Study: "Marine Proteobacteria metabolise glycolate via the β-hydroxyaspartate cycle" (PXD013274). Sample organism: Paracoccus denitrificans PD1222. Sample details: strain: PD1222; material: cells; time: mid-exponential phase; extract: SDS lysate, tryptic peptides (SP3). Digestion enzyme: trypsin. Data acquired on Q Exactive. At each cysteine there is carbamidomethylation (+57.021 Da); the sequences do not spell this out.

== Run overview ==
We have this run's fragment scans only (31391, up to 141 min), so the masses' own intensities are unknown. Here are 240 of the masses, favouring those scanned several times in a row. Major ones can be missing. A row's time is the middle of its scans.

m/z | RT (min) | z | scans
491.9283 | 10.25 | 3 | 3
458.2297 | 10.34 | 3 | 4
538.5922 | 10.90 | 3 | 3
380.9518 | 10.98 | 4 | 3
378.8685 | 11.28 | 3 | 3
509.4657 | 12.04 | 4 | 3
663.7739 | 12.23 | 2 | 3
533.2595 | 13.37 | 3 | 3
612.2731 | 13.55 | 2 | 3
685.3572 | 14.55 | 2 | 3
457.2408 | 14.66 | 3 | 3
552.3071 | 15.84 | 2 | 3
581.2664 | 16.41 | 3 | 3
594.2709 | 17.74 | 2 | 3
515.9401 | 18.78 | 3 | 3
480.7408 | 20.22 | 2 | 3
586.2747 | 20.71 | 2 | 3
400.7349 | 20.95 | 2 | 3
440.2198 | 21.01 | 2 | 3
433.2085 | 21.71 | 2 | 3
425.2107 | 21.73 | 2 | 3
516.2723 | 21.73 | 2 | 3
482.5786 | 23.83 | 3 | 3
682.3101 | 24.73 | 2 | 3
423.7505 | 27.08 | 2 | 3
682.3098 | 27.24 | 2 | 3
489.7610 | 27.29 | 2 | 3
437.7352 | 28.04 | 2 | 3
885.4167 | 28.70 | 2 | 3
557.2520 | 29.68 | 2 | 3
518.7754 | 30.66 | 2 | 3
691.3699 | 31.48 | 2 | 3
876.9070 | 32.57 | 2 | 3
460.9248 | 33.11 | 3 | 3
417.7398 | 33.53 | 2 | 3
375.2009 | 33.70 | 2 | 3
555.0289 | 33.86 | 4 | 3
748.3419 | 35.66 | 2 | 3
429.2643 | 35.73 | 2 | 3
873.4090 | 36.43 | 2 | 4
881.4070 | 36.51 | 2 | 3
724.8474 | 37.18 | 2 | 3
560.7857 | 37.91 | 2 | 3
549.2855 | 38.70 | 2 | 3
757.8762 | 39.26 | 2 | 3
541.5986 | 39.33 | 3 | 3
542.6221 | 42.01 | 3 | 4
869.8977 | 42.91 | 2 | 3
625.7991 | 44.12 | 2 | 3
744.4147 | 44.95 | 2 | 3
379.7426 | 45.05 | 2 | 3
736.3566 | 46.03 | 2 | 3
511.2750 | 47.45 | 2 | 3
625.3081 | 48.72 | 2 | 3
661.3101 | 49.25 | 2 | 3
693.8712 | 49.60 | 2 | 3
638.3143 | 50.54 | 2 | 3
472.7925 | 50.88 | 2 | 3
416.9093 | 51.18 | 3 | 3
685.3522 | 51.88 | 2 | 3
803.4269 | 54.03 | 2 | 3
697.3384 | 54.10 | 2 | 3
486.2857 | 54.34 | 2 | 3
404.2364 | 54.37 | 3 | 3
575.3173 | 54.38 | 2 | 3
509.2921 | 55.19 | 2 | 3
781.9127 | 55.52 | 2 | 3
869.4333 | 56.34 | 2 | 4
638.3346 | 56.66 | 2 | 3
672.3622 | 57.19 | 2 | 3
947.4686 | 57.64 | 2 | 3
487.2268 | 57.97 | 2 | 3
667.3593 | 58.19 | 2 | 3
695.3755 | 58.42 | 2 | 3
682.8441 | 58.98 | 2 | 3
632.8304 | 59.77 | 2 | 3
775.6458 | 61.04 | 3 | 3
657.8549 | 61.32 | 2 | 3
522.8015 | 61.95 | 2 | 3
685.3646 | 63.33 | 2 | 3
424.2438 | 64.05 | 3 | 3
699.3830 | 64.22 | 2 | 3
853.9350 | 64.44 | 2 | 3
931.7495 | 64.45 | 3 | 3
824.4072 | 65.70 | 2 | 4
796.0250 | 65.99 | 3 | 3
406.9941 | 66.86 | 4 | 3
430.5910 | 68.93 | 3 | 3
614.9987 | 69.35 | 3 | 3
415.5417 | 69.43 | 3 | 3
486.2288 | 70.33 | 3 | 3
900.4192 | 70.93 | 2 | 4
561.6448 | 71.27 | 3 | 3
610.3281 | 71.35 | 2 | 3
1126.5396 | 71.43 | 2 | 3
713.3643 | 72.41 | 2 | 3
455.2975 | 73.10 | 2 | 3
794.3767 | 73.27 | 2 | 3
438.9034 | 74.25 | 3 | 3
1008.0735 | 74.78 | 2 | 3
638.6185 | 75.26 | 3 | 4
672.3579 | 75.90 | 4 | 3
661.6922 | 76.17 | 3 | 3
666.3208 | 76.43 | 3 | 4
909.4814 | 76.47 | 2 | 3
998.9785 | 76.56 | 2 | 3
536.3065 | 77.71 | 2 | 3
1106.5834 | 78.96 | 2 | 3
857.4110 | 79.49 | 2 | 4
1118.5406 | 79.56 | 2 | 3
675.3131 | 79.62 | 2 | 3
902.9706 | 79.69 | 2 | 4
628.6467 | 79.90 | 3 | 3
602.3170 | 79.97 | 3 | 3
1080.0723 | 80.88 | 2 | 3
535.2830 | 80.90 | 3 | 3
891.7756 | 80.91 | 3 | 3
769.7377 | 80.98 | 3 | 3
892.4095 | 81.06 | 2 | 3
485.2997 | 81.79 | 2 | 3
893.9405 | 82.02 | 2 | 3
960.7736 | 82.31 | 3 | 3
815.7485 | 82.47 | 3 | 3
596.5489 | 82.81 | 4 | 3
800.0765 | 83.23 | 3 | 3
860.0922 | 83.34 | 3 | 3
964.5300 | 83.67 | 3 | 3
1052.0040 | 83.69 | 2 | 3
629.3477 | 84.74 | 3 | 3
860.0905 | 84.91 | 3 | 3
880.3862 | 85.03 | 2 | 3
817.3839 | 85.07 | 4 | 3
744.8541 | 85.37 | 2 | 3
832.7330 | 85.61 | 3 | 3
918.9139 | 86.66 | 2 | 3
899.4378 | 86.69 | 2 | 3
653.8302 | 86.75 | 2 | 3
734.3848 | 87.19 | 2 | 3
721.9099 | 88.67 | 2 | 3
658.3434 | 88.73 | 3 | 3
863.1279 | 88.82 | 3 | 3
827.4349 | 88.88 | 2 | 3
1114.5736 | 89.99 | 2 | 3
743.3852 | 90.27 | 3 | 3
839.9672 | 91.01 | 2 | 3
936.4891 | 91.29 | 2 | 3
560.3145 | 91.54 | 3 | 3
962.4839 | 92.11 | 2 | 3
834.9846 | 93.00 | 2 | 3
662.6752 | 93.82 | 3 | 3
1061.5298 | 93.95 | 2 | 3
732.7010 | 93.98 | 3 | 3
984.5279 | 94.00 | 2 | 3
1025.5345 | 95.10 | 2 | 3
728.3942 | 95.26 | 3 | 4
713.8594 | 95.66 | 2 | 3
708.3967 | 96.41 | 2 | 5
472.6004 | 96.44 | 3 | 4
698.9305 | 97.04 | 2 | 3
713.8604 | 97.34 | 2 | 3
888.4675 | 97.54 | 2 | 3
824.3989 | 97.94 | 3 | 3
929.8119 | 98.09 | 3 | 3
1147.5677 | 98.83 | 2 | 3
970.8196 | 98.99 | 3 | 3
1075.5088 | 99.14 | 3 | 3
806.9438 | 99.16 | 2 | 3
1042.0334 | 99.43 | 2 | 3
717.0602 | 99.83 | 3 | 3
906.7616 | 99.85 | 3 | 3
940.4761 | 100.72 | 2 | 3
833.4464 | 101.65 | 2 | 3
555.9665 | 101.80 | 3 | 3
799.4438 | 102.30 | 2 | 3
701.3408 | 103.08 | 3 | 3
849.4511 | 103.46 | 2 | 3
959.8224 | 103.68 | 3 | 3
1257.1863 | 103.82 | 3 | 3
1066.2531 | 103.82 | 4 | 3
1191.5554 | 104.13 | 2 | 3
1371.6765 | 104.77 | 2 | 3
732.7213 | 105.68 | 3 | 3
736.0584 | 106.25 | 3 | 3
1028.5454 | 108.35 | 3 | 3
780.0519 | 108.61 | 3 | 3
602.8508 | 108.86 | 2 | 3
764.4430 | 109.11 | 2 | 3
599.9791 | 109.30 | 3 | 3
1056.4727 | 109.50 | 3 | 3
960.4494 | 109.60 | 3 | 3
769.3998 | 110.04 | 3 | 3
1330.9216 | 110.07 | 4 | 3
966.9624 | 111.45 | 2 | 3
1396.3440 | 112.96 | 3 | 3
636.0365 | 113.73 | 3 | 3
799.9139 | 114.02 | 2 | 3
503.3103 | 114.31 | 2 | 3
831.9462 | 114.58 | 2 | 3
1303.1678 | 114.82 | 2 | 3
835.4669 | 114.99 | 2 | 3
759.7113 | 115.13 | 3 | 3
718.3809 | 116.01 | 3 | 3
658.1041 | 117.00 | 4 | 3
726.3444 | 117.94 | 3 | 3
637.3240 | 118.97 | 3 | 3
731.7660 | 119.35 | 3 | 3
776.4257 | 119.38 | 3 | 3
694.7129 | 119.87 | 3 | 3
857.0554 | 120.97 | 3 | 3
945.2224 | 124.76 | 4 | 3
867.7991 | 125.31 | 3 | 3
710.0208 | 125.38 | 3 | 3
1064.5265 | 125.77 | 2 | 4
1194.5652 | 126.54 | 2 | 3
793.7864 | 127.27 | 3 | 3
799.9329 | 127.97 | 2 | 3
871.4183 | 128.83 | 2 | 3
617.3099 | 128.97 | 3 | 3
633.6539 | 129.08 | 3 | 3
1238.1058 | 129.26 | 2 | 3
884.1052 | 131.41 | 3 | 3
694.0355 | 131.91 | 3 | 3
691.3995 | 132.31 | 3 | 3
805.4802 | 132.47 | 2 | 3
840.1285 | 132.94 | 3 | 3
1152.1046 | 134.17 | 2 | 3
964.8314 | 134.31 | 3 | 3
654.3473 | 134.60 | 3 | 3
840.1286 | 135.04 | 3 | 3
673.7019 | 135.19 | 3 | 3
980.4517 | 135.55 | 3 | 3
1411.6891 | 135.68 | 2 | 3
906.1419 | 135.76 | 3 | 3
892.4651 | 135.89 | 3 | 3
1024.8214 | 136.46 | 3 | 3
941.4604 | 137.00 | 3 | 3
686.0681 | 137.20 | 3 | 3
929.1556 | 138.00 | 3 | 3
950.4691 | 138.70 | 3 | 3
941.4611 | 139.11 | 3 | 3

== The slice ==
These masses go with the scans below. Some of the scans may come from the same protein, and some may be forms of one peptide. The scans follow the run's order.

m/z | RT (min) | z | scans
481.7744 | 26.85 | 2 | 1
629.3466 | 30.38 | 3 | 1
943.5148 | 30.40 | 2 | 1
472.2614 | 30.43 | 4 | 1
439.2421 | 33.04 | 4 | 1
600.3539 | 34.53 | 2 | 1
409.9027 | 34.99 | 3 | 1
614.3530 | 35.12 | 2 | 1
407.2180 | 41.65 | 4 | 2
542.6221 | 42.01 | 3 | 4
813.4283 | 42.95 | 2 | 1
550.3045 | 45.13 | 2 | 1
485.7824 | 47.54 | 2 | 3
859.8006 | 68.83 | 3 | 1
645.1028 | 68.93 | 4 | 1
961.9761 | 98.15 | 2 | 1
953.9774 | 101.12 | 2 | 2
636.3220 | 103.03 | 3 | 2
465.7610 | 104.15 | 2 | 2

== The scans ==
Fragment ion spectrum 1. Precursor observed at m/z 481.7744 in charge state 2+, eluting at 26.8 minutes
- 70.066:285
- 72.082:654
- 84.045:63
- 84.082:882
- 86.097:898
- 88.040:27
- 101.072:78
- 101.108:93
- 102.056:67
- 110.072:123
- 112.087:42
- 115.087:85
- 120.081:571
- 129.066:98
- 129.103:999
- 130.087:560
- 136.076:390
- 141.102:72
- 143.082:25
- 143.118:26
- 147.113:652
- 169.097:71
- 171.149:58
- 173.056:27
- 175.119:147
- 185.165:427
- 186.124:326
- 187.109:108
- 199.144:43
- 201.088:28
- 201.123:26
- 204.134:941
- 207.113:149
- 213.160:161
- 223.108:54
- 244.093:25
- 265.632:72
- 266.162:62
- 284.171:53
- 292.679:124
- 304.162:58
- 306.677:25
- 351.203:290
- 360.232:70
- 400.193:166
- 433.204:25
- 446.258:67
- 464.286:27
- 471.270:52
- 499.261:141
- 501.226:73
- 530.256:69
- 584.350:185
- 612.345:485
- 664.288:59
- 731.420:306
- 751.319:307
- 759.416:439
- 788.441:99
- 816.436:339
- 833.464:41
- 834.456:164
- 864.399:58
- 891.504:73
Peaks accounted for:
147.113  y1
204.134  y2
351.203  y3
464.286  y4
360.232  y6^2+
891.504  y8
446.258  y8^2+
129.066  b2
244.093  b3
400.193  b4
499.261  b5
612.345  b6
306.677  b6^2+
759.416  b7
816.436  b8
129.103  y1-H2O
130.087  y1-NH3
186.124  y2-H2O
187.109  y2-NH3
101.072  a2
471.270  a5
584.350  a6
731.420  a7
788.441  a8
173.056  int. GD
185.165  int. VL-CO
213.160  int. VL
72.082  imm V
84.082  imm K-NH3
86.097  imm L/I
88.040  imm D
101.108  imm K
112.087  imm R-NH3
120.081  imm F
Suggested sequence: AGDRVLFGK (confidence 0.99)
Protein: Co-chaperonin GroES (groES, A1BAV5)

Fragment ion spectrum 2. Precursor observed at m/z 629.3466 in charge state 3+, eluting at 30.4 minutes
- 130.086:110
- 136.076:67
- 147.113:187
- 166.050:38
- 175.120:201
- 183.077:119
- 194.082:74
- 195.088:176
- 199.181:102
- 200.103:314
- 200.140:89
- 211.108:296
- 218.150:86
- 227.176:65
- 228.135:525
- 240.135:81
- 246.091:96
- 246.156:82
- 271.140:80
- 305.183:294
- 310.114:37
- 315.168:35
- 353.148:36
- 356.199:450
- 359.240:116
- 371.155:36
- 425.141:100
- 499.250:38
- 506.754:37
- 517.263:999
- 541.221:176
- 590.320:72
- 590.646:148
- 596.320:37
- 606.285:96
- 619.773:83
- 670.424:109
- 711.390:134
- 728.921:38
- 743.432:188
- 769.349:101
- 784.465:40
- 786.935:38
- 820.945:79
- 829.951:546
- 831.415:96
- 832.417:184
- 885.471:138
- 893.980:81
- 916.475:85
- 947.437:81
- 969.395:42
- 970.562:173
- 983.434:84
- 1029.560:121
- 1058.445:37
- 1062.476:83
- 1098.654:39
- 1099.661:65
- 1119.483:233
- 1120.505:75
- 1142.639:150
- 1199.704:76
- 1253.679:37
Peaks accounted for:
147.113  y1
218.150  y2
305.183  y3
517.263  y5
743.432  y7
970.562  y10
1098.654  y11
1199.704  y12
728.921  y14^2+
829.951  y16^2+
893.980  y17^2+
596.320  y17^3+
228.135  b2
315.168  b3
916.475  b8
130.086  y1-NH3
499.250  y5-H2O
820.945  y16-H2O^2+
885.471  y17-NH3^2+
211.108  b2-NH3
541.221  b5-H2O
506.754  b10-H2O^2+
200.140  a2
199.181  int. LI-CO
227.176  int. LI
371.155  int. PDSA
Suggested sequence: VQSDEKTKGGLIIPDSAK (confidence 0.99)
Protein: Co-chaperonin GroES (groES, A1BAV5)

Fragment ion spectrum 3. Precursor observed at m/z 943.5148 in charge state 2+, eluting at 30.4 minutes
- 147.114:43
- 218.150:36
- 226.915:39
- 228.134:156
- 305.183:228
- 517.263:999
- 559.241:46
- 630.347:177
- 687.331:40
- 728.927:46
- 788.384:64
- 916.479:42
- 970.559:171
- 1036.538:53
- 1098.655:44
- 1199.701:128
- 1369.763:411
Same neutral mass as scan 2, in a different charge state and at about the same time. Recurring here: scan 2's y1, y2, y3, y5, y10, y11, y12 and y14^2+.
Peaks accounted for:
147.114  y1
218.150  y2
305.183  y3
517.263  y5
630.347  y6
970.559  y10
1098.655  y11
1199.701  y12
728.927  y14^2+
228.134  b2
559.241  b5
687.331  b6
788.384  b7
916.479  b8
1369.763  b13
Suggested sequence: VQSDEKTKGGLIIPDSAK (confidence 0.99)
Protein: Co-chaperonin GroES (groES, A1BAV5)

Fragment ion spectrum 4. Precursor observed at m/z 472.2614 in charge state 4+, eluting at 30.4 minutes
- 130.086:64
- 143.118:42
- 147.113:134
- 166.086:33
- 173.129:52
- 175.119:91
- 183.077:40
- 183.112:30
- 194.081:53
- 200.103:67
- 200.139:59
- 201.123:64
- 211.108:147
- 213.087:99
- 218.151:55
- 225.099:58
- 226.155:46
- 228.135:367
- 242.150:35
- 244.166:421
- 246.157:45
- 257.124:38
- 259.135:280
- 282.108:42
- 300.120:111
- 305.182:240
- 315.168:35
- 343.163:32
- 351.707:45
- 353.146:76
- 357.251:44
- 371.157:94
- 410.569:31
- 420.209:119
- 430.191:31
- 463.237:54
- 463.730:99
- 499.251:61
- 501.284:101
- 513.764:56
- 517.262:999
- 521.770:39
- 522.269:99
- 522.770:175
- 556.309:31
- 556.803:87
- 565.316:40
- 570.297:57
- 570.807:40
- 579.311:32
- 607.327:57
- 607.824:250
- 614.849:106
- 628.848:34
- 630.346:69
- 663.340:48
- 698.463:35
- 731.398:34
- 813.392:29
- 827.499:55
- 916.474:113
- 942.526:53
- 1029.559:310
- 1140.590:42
Same neutral mass as scan 3, at another charge and at about the same time. Shared peaks include that scan's b2, b8, y1, y2, y3, y5 and y6.
Peaks accounted for:
147.113  y1
218.151  y2
305.182  y3
420.209  y4
517.262  y5
259.135  y5^2+
630.346  y6
228.135  b2
315.168  b3
430.191  b4
916.474  b8
628.848  b12^2+
130.086  y1-NH3
201.123  y2-NH3
499.251  y5-H2O
211.108  b2-NH3
200.139  a2
213.087  int. PD
282.108  int. PDS-H2O
300.120  int. PDS
371.157  int. PDSA
Suggested sequence: VQSDEKTKGGLIIPDSAK (confidence 0.99)
Protein: Co-chaperonin GroES (groES, A1BAV5)

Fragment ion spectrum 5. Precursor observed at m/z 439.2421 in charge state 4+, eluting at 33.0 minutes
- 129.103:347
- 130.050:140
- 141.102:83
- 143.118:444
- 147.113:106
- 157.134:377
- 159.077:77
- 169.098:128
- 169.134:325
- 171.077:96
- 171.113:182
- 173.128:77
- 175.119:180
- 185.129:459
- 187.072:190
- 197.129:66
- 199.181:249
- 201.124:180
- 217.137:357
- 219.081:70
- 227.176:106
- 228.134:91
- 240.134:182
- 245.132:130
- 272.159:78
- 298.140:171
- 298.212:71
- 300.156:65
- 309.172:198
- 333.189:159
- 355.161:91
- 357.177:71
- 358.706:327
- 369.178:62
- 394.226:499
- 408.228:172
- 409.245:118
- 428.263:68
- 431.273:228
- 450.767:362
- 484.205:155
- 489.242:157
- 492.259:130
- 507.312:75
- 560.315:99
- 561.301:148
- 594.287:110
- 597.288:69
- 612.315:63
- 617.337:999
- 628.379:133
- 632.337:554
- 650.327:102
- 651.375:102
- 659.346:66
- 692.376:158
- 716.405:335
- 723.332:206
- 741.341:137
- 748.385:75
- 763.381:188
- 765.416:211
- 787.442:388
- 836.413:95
Peaks accounted for:
147.113  y1
431.273  y4
560.315  y5
617.337  y6
309.172  y6^2+
716.405  y7
358.706  y7^2+
787.442  y8
394.226  y8^2+
450.767  y9^2+
507.312  y10^2+
741.341  b7
129.103  y1-H2O
240.134  b2-H2O
169.098  b3-H2O^2+
408.228  b4-H2O
594.287  b6-H2O
298.140  b6-NH3^2+
723.332  b7-H2O
836.413  b8-H2O
298.212  int. IIA
300.156  int. GEI
355.161  int. PAEG
484.205  int. PAEGE
597.288  int. PAEGEI
Suggested sequence: EKPAEGEIIAVGEGARK (confidence 0.99)
Protein: Co-chaperonin GroES (groES, A1BAV5)
Probable co-eluting peptide: LNEIYVK, 2+, precursor 439.75. Ions: b2 228.134, b3 357.177, y3 409.245, y5 651.375, y6 765.416

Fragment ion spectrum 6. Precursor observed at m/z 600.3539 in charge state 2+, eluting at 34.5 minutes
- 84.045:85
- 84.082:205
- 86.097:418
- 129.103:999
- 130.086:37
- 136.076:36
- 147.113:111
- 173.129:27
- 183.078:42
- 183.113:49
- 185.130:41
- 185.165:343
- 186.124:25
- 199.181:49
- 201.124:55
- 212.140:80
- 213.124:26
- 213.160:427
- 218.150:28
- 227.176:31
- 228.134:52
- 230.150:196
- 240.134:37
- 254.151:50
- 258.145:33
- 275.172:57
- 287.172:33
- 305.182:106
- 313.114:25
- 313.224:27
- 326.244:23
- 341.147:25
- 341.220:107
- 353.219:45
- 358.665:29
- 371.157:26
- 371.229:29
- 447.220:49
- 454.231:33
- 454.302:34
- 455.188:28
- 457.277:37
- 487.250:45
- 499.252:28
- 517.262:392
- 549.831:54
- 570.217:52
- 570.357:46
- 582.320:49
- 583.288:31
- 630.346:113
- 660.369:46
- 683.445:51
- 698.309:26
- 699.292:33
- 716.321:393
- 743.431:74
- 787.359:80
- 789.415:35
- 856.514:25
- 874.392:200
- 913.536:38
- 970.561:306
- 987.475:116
Against scan 3, the neutral mass is about 686.32 Da lighter. Shared peaks include scan 3's y1, y2, y3, y5, y6 and y10. Shifted by that mass: scan 3's b8 to 230.150 (b2 here), b13 to 683.445 (b7 here).
Peaks accounted for:
147.113  y1
218.150  y2
305.182  y3
517.262  y5
630.346  y6
743.431  y7
856.514  y8
913.536  y9
970.561  y10
549.831  y11^2+
230.150  b2
287.172  b3
457.277  b5
570.357  b6
683.445  b7
129.103  y1-H2O
130.086  y1-NH3
201.124  y2-NH3
499.252  y5-H2O
212.140  b2-H2O
213.124  b2-NH3
228.134  int. GGL
341.220  int. GGLI
371.157  int. PDSA
84.082  imm K-NH3
86.097  imm L/I
Suggested sequence: TKGGLIIPDSAK (confidence 0.99)
Protein: Co-chaperonin GroES (groES, A1BAV5)
Probable co-eluting peptide: VLISAPGDNADK, 2+, precursor 600.32. Ions: b2 213.160, b3 326.244, y4 447.220, y7 716.321, y8 787.359, y9 874.392, y10 987.475

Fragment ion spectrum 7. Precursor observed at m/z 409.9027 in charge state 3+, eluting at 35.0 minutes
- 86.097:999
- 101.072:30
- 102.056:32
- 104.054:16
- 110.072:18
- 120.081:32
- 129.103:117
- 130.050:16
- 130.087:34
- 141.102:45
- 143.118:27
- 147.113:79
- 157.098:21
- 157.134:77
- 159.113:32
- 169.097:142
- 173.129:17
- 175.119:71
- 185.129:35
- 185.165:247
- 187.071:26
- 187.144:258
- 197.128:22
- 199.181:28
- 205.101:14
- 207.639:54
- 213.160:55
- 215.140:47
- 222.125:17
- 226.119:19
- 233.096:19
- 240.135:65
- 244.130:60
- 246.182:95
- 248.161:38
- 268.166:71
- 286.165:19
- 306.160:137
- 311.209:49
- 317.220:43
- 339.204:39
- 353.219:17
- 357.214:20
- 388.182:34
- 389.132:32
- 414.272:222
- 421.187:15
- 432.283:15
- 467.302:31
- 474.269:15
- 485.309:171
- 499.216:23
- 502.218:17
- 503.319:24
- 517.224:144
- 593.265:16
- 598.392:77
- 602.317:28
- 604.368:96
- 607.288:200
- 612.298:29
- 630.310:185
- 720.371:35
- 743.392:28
Peaks accounted for:
147.113  y1
246.182  y2
317.220  y3
159.113  y3^2+
414.272  y4
207.639  y4^2+
485.309  y5
598.392  y6
244.130  b2
388.182  b4
517.224  b5
630.310  b6
743.392  b7
129.103  y1-H2O
130.087  y1-NH3
226.119  b2-H2O
499.216  b5-H2O
612.298  b6-H2O
602.317  a6
141.102  int. AP-CO
157.134  int. IA-CO
169.097  int. AP
185.129  int. IA
187.071  int. GE
240.135  int. APA
268.166  int. PAV
339.204  int. APAV
353.219  int. IAPA
389.132  int. DSGE
86.097  imm L/I
102.056  imm E
Suggested sequence: KDSGELIAPAVK (confidence 0.99)
Protein: Co-chaperonin GroES (groES, A1BAV5)

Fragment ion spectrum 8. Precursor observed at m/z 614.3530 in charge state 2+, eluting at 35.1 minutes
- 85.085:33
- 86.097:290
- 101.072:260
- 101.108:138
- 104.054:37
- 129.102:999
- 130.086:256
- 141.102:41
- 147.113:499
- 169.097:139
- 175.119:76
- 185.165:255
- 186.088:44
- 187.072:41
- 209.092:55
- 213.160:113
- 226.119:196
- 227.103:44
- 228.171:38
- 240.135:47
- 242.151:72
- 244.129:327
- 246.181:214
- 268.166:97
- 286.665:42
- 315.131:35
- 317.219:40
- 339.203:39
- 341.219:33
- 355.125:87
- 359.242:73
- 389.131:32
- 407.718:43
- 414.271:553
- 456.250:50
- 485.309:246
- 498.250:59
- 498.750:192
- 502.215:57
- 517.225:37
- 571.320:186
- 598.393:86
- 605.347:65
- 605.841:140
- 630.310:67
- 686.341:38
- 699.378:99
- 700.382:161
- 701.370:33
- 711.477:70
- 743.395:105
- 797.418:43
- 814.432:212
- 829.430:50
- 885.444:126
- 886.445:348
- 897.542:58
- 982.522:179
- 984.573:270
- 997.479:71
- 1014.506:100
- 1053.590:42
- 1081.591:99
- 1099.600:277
The same neutral mass as scan 7, in a different charge state and at about the same time. Shared peaks include that scan's b6, b7, y1, y2, y3, y4, y5 and y6.
Peaks accounted for:
147.113  y1
246.181  y2
317.219  y3
414.271  y4
485.309  y5
598.393  y6
711.477  y7
897.542  y9
984.573  y10
1099.600  y11
244.129  b2
517.225  b5
630.310  b6
743.395  b7
814.432  b8
407.718  b8^2+
456.250  b9^2+
982.522  b10
1081.591  b11
129.102  y1-H2O
130.086  y1-NH3
228.171  y2-H2O
226.119  b2-H2O
227.103  b2-NH3
101.108  a1
1053.590  a11
605.347  precursor-H2O^2+
605.841  precursor-NH3^2+
141.102  int. AP-CO
169.097  int. AP
187.072  int. GE
240.135  int. APA
268.166  int. PAV
339.203  int. APAV
389.131  int. DSGE
86.097  imm L/I
Suggested sequence: KDSGELIAPAVK (confidence 0.99)
Protein: Co-chaperonin GroES (groES, A1BAV5)

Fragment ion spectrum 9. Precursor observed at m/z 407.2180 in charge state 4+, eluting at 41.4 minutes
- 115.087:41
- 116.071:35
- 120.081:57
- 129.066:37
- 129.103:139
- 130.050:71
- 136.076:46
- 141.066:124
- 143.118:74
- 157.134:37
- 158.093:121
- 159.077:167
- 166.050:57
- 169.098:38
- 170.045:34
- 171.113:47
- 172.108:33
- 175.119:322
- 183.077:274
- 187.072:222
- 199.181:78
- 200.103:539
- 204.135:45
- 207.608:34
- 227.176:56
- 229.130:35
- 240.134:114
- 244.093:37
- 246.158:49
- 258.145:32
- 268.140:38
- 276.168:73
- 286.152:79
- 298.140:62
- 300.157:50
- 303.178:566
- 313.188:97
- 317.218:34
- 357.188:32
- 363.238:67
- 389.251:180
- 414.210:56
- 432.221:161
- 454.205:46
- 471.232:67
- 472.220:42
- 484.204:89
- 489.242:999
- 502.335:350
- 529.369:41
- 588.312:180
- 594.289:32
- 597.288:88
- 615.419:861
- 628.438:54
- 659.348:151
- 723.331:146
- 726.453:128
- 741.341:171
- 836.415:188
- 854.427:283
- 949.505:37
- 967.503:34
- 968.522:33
Against scan 5, this peptide measures about 128.10 Da lighter. The peaks in common include that scan's b7. Shifted by that mass: scan 5's y4 to 303.178 (y3 here), y5 to 432.221 (y4 here), y6 to 489.242 (y5 here), y7 to 588.312 (y6 here), y8 to 659.348 (y7 here).
Peaks accounted for:
175.119  y1
246.158  y2
303.178  y3
432.221  y4
489.242  y5
588.312  y6
659.348  y7
258.145  b2
741.341  b7
854.427  b8
967.503  b9
158.093  y1-NH3
229.130  y2-NH3
286.152  y3-NH3
414.210  y4-H2O
207.608  y4-H2O^2+
471.232  y5-H2O
472.220  y5-NH3
240.134  b2-H2O
169.098  b3-H2O^2+
594.289  b6-H2O
298.140  b6-NH3^2+
723.331  b7-H2O
836.415  b8-H2O
949.505  b9-H2O
129.066  int. GA
143.118  int. AV-CO
159.077  int. EG-CO
171.113  int. AV
187.072  int. EG
199.181  int. II-CO
227.176  int. II
244.093  int. GEG
300.157  int. GEI
484.204  int. PAEGE
597.288  int. PAEGEI
Suggested sequence: EKPAEGEIIAVGEGAR (confidence 0.99)
Protein: Co-chaperonin GroES (groES, A1BAV5)
Probable co-eluting peptide: AQLLLTR, 2+, precursor 407.76. Ions: b2 200.103, y2 276.168, b3 313.188, y3 389.251, y4 502.335, y5 615.419

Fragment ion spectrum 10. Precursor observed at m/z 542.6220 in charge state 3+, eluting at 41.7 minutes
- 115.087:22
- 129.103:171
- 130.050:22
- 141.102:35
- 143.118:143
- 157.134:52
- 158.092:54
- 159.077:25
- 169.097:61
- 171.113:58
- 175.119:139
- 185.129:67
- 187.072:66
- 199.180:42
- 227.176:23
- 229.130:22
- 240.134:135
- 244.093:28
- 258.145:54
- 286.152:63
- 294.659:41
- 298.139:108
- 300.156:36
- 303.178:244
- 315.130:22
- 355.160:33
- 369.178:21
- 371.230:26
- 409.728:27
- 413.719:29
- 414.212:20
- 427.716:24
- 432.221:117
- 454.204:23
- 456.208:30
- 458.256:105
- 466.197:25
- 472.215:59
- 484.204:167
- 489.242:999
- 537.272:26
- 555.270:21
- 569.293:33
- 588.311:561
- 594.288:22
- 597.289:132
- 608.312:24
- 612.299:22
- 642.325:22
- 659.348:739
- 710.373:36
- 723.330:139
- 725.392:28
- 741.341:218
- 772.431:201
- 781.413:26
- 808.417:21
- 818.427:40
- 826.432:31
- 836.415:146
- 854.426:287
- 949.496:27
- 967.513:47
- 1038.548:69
The same neutral mass as scan 9, in a different charge state and at about the same time. Recurring here: scan 9's b8, b9, y1, y3, y4, y5, y6 and y7.
Peaks accounted for:
175.119  y1
303.178  y3
432.221  y4
489.242  y5
588.311  y6
294.659  y6^2+
659.348  y7
772.431  y8
258.145  b2
612.299  b6
741.341  b7
854.426  b8
427.716  b8^2+
967.513  b9
1038.548  b10
158.092  y1-NH3
229.130  y2-NH3
286.152  y3-NH3
414.212  y4-H2O
472.215  y5-NH3
642.325  y7-NH3
240.134  b2-H2O
169.097  b3-H2O^2+
537.272  b5-H2O
594.288  b6-H2O
298.139  b6-NH3^2+
723.330  b7-H2O
836.415  b8-H2O
949.496  b9-H2O
826.432  a8
143.118  int. AV-CO
157.134  int. IA-CO
159.077  int. EG-CO
171.113  int. AV
185.129  int. IA
187.072  int. EG
199.180  int. II-CO
227.176  int. II
244.093  int. GEG
300.156  int. GEI
315.130  int. GEGA
355.160  int. PAEG
484.204  int. PAEGE
597.289  int. PAEGEI
Suggested sequence: EKPAEGEIIAVGEGAR (confidence 0.99)
Protein: Co-chaperonin GroES (groES, A1BAV5)

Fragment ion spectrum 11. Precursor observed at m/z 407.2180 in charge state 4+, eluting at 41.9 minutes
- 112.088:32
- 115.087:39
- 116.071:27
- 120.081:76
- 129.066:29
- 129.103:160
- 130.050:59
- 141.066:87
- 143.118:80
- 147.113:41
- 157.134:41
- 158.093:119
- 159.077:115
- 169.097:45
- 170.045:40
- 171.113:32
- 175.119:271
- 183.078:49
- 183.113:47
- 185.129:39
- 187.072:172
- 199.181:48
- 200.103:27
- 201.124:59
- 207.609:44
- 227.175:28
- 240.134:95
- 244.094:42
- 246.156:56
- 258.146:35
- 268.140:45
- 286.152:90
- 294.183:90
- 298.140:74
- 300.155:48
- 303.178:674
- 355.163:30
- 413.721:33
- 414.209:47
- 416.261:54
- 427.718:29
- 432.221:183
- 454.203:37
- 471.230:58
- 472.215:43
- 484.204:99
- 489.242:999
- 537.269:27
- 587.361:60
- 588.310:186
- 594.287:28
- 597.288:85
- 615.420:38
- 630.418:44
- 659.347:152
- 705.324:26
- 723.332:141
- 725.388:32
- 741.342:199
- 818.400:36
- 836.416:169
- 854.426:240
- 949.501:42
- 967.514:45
Same precursor as scan 9. Shared peaks include that scan's b9, y1, y2, y3, y4, y5, y6 and y7.
Peaks accounted for:
175.119  y1
246.156  y2
303.178  y3
432.221  y4
489.242  y5
588.310  y6
659.347  y7
258.146  b2
741.342  b7
854.426  b8
427.718  b8^2+
967.514  b9
158.093  y1-NH3
286.152  y3-NH3
414.209  y4-H2O
207.609  y4-H2O^2+
471.230  y5-H2O
472.215  y5-NH3
240.134  b2-H2O
169.097  b3-H2O^2+
537.269  b5-H2O
594.287  b6-H2O
298.140  b6-NH3^2+
723.332  b7-H2O
836.416  b8-H2O
949.501  b9-H2O
129.066  int. GA
143.118  int. AV-CO
157.134  int. IA-CO
159.077  int. EG-CO
171.113  int. AV
185.129  int. IA
187.072  int. EG
199.181  int. II-CO
227.175  int. II
244.094  int. GEG
300.155  int. GEI
355.163  int. PAEG
484.204  int. PAEGE
597.288  int. PAEGEI
112.088  imm R-NH3
Suggested sequence: EKPAEGEIIAVGEGAR (confidence 0.99)
Protein: Co-chaperonin GroES (groES, A1BAV5)

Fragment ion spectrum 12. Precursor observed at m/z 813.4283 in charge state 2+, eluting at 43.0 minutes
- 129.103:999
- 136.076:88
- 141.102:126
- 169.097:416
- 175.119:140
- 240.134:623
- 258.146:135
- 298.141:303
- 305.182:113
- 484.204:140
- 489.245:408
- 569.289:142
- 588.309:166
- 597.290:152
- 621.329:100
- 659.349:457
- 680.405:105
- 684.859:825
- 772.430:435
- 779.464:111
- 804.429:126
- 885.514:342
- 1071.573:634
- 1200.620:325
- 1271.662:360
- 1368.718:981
Same neutral mass as scan 9, at another charge, but 2 min later. Shared peaks include that scan's b2, y1, y5, y6 and y7.
Peaks accounted for:
175.119  y1
489.245  y5
588.309  y6
659.349  y7
772.430  y8
885.514  y9
1071.573  y11
1200.620  y12
1271.662  y13
1368.718  y14
684.859  y14^2+
258.146  b2
240.134  b2-H2O
804.429  precursor-H2O^2+
141.102  int. PA-CO
169.097  int. PA
298.141  int. PAE
484.204  int. PAEGE
597.290  int. PAEGEI
Suggested sequence: EKPAEGEIIAVGEGAR (confidence 0.99)
Protein: Co-chaperonin GroES (groES, A1BAV5)

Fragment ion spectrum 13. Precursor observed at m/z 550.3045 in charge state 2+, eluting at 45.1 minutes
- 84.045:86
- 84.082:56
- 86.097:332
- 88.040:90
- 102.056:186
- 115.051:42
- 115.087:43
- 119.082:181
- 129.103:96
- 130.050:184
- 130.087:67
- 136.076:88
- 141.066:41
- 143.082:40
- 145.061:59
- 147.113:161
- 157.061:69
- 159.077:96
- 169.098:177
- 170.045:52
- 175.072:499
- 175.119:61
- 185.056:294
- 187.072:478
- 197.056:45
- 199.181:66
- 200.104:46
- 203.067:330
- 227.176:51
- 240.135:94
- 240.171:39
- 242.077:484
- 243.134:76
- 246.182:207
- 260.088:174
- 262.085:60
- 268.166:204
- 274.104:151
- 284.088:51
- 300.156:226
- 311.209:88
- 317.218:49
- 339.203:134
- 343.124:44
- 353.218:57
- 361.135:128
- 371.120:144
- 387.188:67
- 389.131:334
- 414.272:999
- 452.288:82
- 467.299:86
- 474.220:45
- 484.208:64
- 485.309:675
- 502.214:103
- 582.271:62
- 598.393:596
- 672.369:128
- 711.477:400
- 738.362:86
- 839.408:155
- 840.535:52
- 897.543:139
Against scan 7, the neutral mass is about 128.09 Da lighter. Recurring here: scan 7's y1, y2, y3, y4, y5 and y6. Shifted by that mass: that scan's b4 to 260.088 (b3 here), b5 to 389.131 (b4 here), b6 to 502.214 (b5 here).
Peaks accounted for:
147.113  y1
246.182  y2
317.218  y3
414.272  y4
485.309  y5
598.393  y6
711.477  y7
897.543  y9
203.067  b2
260.088  b3
389.131  b4
502.214  b5
129.103  y1-H2O
130.087  y1-NH3
185.056  b2-H2O
242.077  b3-H2O
371.120  b4-H2O
484.208  b5-H2O
88.040  a1
175.072  a2
361.135  a4
474.220  a5
145.061  int. SG
159.077  int. GE-CO
169.098  int. AP
187.072  int. GE
199.181  int. LI-CO
227.176  int. LI
240.135  int. APA
243.134  int. EL
268.166  int. PAV
274.104  int. SGE
300.156  int. GEL
339.203  int. APAV
353.218  int. IAPA
387.188  int. SGEL
84.045  imm E-H2O
84.082  imm K-NH3
86.097  imm L/I
102.056  imm E
Suggested sequence: DSGELIAPAVK (confidence 0.99)
Protein: Co-chaperonin GroES (groES, A1BAV5)

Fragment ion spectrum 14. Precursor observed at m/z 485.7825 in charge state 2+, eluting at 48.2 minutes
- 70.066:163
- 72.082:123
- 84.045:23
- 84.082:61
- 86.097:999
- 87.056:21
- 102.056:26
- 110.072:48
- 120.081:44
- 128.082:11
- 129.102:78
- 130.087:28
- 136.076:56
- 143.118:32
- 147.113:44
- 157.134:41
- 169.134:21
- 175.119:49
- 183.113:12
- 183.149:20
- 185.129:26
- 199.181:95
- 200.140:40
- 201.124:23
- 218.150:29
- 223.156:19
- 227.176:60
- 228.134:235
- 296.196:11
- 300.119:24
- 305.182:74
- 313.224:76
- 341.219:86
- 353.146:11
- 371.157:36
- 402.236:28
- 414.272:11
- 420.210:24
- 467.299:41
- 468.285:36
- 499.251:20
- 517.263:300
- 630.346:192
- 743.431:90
Relative to scan 6, the neutral mass is about 229.14 Da lighter. Recurring here: that scan's y1, y2, y3, y5, y6 and y7. Moved by the same mass: that scan's b5 to 228.134 (b3 here), b6 to 341.219 (b4 here).
Peaks accounted for:
147.113  y1
218.150  y2
305.182  y3
420.210  y4
517.263  y5
630.346  y6
743.431  y7
228.134  b3
341.219  b4
129.102  y1-H2O
130.087  y1-NH3
201.124  y2-NH3
499.251  y5-H2O
87.056  a2
200.140  a3
313.224  a4
199.181  int. LI-CO
227.176  int. LI
300.119  int. PDS
371.157  int. PDSA
70.066  imm P
84.082  imm K-NH3
86.097  imm L/I
Suggested sequence: GGLIIPDSAK (confidence 0.99)
Protein: Co-chaperonin GroES (groES, A1BAV5)

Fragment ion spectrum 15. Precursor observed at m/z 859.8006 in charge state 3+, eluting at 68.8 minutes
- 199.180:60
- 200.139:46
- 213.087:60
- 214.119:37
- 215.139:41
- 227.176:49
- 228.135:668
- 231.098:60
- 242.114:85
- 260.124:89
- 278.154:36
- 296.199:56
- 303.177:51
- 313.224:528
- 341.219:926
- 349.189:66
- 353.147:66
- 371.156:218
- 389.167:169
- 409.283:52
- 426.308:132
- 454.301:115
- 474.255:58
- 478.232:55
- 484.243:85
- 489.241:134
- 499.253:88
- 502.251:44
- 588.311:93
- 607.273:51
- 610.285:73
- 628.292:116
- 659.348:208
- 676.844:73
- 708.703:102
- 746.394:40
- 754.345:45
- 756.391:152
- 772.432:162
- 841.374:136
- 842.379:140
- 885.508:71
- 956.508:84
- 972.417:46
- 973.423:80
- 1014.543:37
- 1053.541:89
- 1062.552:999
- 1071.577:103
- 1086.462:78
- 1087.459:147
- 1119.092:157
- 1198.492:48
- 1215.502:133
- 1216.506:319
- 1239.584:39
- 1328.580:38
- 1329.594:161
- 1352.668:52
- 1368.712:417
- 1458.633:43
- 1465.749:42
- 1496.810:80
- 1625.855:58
Relative to scan 10, this peptide measures about 951.54 Da heavier. Recurring here: that scan's y3, y5, y6, y7 and y8.
Peaks accounted for:
303.177  y3
489.241  y5
588.311  y6
659.348  y7
772.432  y8
885.508  y9
1071.577  y11
1368.712  y14
1496.810  y15
1625.855  y16
956.508  y19^2+
1062.552  y21^2+
1119.092  y22^2+
228.135  b3
341.219  b4
454.301  b5
1053.541  y21-H2O^2+
200.139  a3
313.224  a4
426.308  a5
199.180  int. LI-CO
213.087  int. PD
227.176  int. LI
371.156  int. PDSA
499.253  int. PDSAK
628.292  int. PDSAKE
Suggested sequence: GGLIIPDSAKEKPAEGEIIAVGEGAR (confidence 0.99)
Protein: Co-chaperonin GroES (groES, A1BAV5)
Probable co-eluting peptide: TGTEIENMSFEEAMK, 2+, precursor 858.88. Ions: b3 260.124, y2 278.154, y3 349.189, b4 389.167, y4 478.232, b5 502.251, y5 607.273, y6 754.345, y7 841.374, y8 972.417, y9 1086.462, y10 1215.502, y11 1328.580

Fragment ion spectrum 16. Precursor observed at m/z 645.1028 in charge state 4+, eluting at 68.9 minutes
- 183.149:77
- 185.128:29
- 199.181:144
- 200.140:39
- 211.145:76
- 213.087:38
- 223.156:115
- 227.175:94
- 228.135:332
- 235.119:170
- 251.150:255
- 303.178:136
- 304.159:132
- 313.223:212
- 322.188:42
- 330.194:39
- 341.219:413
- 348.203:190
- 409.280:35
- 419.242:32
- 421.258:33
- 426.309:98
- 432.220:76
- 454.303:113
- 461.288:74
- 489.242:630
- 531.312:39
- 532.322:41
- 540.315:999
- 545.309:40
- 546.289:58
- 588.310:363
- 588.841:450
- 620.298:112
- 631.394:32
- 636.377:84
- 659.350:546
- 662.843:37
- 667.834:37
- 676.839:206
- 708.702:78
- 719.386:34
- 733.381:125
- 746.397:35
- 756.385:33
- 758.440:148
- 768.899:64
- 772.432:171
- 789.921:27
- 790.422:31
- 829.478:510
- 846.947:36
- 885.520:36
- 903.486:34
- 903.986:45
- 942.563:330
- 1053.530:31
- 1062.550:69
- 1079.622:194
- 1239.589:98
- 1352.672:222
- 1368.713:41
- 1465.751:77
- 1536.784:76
The same neutral mass as scan 15, at another charge and at about the same time. Shared peaks include that scan's y3, y5, y6, y7, y8, y9, y14 and y21^2+.
Peaks accounted for:
303.178  y3
432.220  y4
489.242  y5
588.310  y6
659.350  y7
772.432  y8
885.520  y9
1368.713  y14
1062.550  y21^2+
708.702  y21^3+
746.397  y22^3+
228.135  b3
341.219  b4
454.303  b5
846.947  b17^2+
903.486  b18^2+
903.986  y18-H2O^2+
200.140  a3
313.223  a4
426.309  a5
Suggested sequence: GGLIIPDSAKEKPAEGEIIAVGEGAR (confidence 0.90)
Protein: Co-chaperonin GroES (groES, A1BAV5)
Probable co-eluting peptide: IPHLAVIIEER, 2+, precursor 645.38. Ions: b2 211.145, y2 304.159, b3 348.203, b4 461.288, b5 532.322, y4 546.289, b6 631.394, y6 758.440, y7 829.478, y8 942.563, y9 1079.622

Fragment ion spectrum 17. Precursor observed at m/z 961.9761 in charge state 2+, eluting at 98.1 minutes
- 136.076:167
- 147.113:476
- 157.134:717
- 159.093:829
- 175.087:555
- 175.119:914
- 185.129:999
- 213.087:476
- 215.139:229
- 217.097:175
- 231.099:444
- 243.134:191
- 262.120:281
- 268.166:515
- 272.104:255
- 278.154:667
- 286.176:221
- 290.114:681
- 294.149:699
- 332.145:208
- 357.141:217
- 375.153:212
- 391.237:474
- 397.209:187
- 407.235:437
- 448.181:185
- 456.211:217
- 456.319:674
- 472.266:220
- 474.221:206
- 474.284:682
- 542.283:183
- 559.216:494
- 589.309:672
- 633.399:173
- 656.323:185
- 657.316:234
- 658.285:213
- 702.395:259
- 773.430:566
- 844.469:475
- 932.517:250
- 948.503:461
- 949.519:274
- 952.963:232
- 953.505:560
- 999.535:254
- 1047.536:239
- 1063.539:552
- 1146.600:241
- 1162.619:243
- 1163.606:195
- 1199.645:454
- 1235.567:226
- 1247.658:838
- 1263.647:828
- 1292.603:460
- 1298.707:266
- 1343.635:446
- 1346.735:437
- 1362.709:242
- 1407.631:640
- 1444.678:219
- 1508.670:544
Peaks accounted for:
147.113  y1
278.154  y2
391.237  y3
932.517  y8
1047.536  y9
1146.600  y10
1247.658  y11
1346.735  y12
290.114  b2
448.181  b4
272.104  b2-H2O
559.216  b5-H2O
658.285  b6-H2O
175.087  a1
262.120  a2
952.963  precursor-H2O^2+
375.153  int. SGTE
159.093  imm W
Suggested sequence: W[Oxidation]SGTEVTVDGEELLIMK (confidence 0.90); or WSGTEVTVDGEELLIM[Oxidation]K (confidence 0.10)
Protein: Co-chaperonin GroES (groES, A1BAV5)

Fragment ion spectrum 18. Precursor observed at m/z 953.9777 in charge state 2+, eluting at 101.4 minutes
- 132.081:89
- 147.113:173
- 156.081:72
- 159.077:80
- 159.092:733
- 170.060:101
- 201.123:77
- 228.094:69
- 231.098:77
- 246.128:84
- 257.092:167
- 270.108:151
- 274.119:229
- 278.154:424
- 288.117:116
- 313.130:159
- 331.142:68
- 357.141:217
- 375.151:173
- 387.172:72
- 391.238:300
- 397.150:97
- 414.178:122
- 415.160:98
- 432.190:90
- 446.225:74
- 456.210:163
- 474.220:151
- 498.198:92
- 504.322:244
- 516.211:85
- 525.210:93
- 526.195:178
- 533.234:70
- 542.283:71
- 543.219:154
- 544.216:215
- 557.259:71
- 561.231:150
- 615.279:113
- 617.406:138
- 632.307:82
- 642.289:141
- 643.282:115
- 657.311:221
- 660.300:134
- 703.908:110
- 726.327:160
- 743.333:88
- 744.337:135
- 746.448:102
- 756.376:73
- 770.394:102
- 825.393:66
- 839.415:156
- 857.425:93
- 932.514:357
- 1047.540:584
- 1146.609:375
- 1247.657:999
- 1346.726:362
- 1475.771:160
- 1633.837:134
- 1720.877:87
Relative to scan 17, the neutral mass is about 16.00 Da lighter. Recurring here: that scan's y1, y2, y3, y8, y9, y10, y11 and y12. Shifted by that mass: that scan's b2 to 274.119, b4 to 432.190.
Peaks accounted for:
147.113  y1
278.154  y2
391.238  y3
504.322  y4
617.406  y5
746.448  y6
932.514  y8
1047.540  y9
1146.609  y10
1247.657  y11
1346.726  y12
1475.771  y13
1633.837  y15
1720.877  y16
274.119  b2
331.142  b3
432.190  b4
561.231  b5
660.300  b6
313.130  b3-H2O
414.178  b4-H2O
543.219  b5-H2O
642.289  b6-H2O
743.333  b7-H2O
533.234  a5
632.307  a6
159.077  int. GT
201.123  int. VT
231.098  int. TE
270.108  int. GTE-H2O
288.117  int. GTE
375.151  int. SGTE
159.092  imm W
Suggested sequence: WSGTEVTVDGEELLIMK (confidence 0.99)
Protein: Co-chaperonin GroES (groES, A1BAV5)

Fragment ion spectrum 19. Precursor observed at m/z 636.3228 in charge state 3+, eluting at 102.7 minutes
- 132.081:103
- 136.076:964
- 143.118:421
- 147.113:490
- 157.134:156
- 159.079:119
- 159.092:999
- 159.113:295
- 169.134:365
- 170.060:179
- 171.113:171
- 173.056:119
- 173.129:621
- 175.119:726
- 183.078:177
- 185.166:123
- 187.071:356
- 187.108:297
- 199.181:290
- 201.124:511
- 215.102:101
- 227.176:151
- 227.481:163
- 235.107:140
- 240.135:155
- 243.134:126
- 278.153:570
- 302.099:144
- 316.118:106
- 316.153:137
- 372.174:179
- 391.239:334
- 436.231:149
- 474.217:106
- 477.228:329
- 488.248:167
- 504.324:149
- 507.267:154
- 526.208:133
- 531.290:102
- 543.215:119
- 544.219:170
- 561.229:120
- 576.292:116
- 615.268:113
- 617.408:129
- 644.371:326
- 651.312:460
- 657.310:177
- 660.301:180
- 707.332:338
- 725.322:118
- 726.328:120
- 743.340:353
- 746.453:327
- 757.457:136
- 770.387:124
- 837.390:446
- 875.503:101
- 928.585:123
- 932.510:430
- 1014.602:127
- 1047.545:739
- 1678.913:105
The same neutral mass as scan 18, in a different charge state. Recurring here: that scan's y1, y2, y3, y4, y5, y6, y8 and y9.
Peaks accounted for:
147.113  y1
278.153  y2
391.239  y3
504.324  y4
617.408  y5
746.453  y6
875.503  y7
932.510  y8
1047.545  y9
561.229  b5
660.301  b6
543.215  b5-H2O
743.340  b7-H2O
302.099  int. DGE
316.153  int. TVD
159.092  imm W
Suggested sequence: WSGTEVTVDGEELLIMK (confidence 0.99)
Protein: Co-chaperonin GroES (groES, A1BAV5)
Probable co-eluting peptide: GSLSGILIDIAGR, 2+, precursor 636.37. Ions: y1 175.119, y5 531.290, y6 644.371, y7 757.457, y10 1014.602

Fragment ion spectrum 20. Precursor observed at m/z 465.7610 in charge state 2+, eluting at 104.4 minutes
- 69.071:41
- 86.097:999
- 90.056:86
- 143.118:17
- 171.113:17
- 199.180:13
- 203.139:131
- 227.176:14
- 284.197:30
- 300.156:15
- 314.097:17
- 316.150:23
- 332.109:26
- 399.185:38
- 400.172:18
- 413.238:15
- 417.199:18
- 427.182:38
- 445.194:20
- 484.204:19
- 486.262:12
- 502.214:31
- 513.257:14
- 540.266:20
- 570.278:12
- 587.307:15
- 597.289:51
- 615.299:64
Peaks accounted for:
90.056  y1
203.139  y2
332.109  b3
445.194  b4
615.299  b6
314.097  b3-H2O
427.182  b4-H2O
540.266  b5-H2O
597.289  b6-H2O
417.199  a4
587.307  a6
143.118  int. LG-CO
171.113  int. LG
199.180  int. IL-CO
227.176  int. IL
284.197  int. ILG
316.150  int. SDI
86.097  imm L/I
Suggested sequence: ESDILGIIA (confidence 0.98)
Protein: Co-chaperonin GroES (groES, A1BAV5)

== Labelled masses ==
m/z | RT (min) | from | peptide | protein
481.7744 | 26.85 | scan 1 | AGDRVLFGK | groES
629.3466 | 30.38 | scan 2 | VQSDEKTKGGLIIPDSAK | groES
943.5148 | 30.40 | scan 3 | VQSDEKTKGGLIIPDSAK | groES
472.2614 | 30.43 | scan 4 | VQSDEKTKGGLIIPDSAK | groES
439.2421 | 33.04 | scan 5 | EKPAEGEIIAVGEGARK | groES
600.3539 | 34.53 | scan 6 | TKGGLIIPDSAK | groES
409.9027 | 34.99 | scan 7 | KDSGELIAPAVK | groES
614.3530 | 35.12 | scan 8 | KDSGELIAPAVK | groES
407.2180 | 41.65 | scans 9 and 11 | EKPAEGEIIAVGEGAR | groES
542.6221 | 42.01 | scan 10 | EKPAEGEIIAVGEGAR | groES
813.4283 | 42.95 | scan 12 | EKPAEGEIIAVGEGAR | groES
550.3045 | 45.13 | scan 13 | DSGELIAPAVK | groES
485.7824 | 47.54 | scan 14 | GGLIIPDSAK | groES
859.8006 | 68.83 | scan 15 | GGLIIPDSAKEKPAEGEIIAVGEGAR | groES
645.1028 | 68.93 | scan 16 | GGLIIPDSAKEKPAEGEIIAVGEGAR | groES
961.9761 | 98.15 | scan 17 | W[Oxidation]SGTEVTVDGEELLIMK (site uncertain) | groES
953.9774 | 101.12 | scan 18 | WSGTEVTVDGEELLIMK | groES
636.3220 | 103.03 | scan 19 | WSGTEVTVDGEELLIMK | groES
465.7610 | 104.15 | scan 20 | ESDILGIIA | groES

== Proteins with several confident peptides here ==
- Scans 1, 2, 3, 4, 5, 6, 7, 8, 9, 10, 11, 12, 13, 14, 15, 16, 17, 18, 19 and 20: 11 peptides of Co-chaperonin GroES (groES, A1BAV5). These scans cover residues 15-95 of its 95 residues.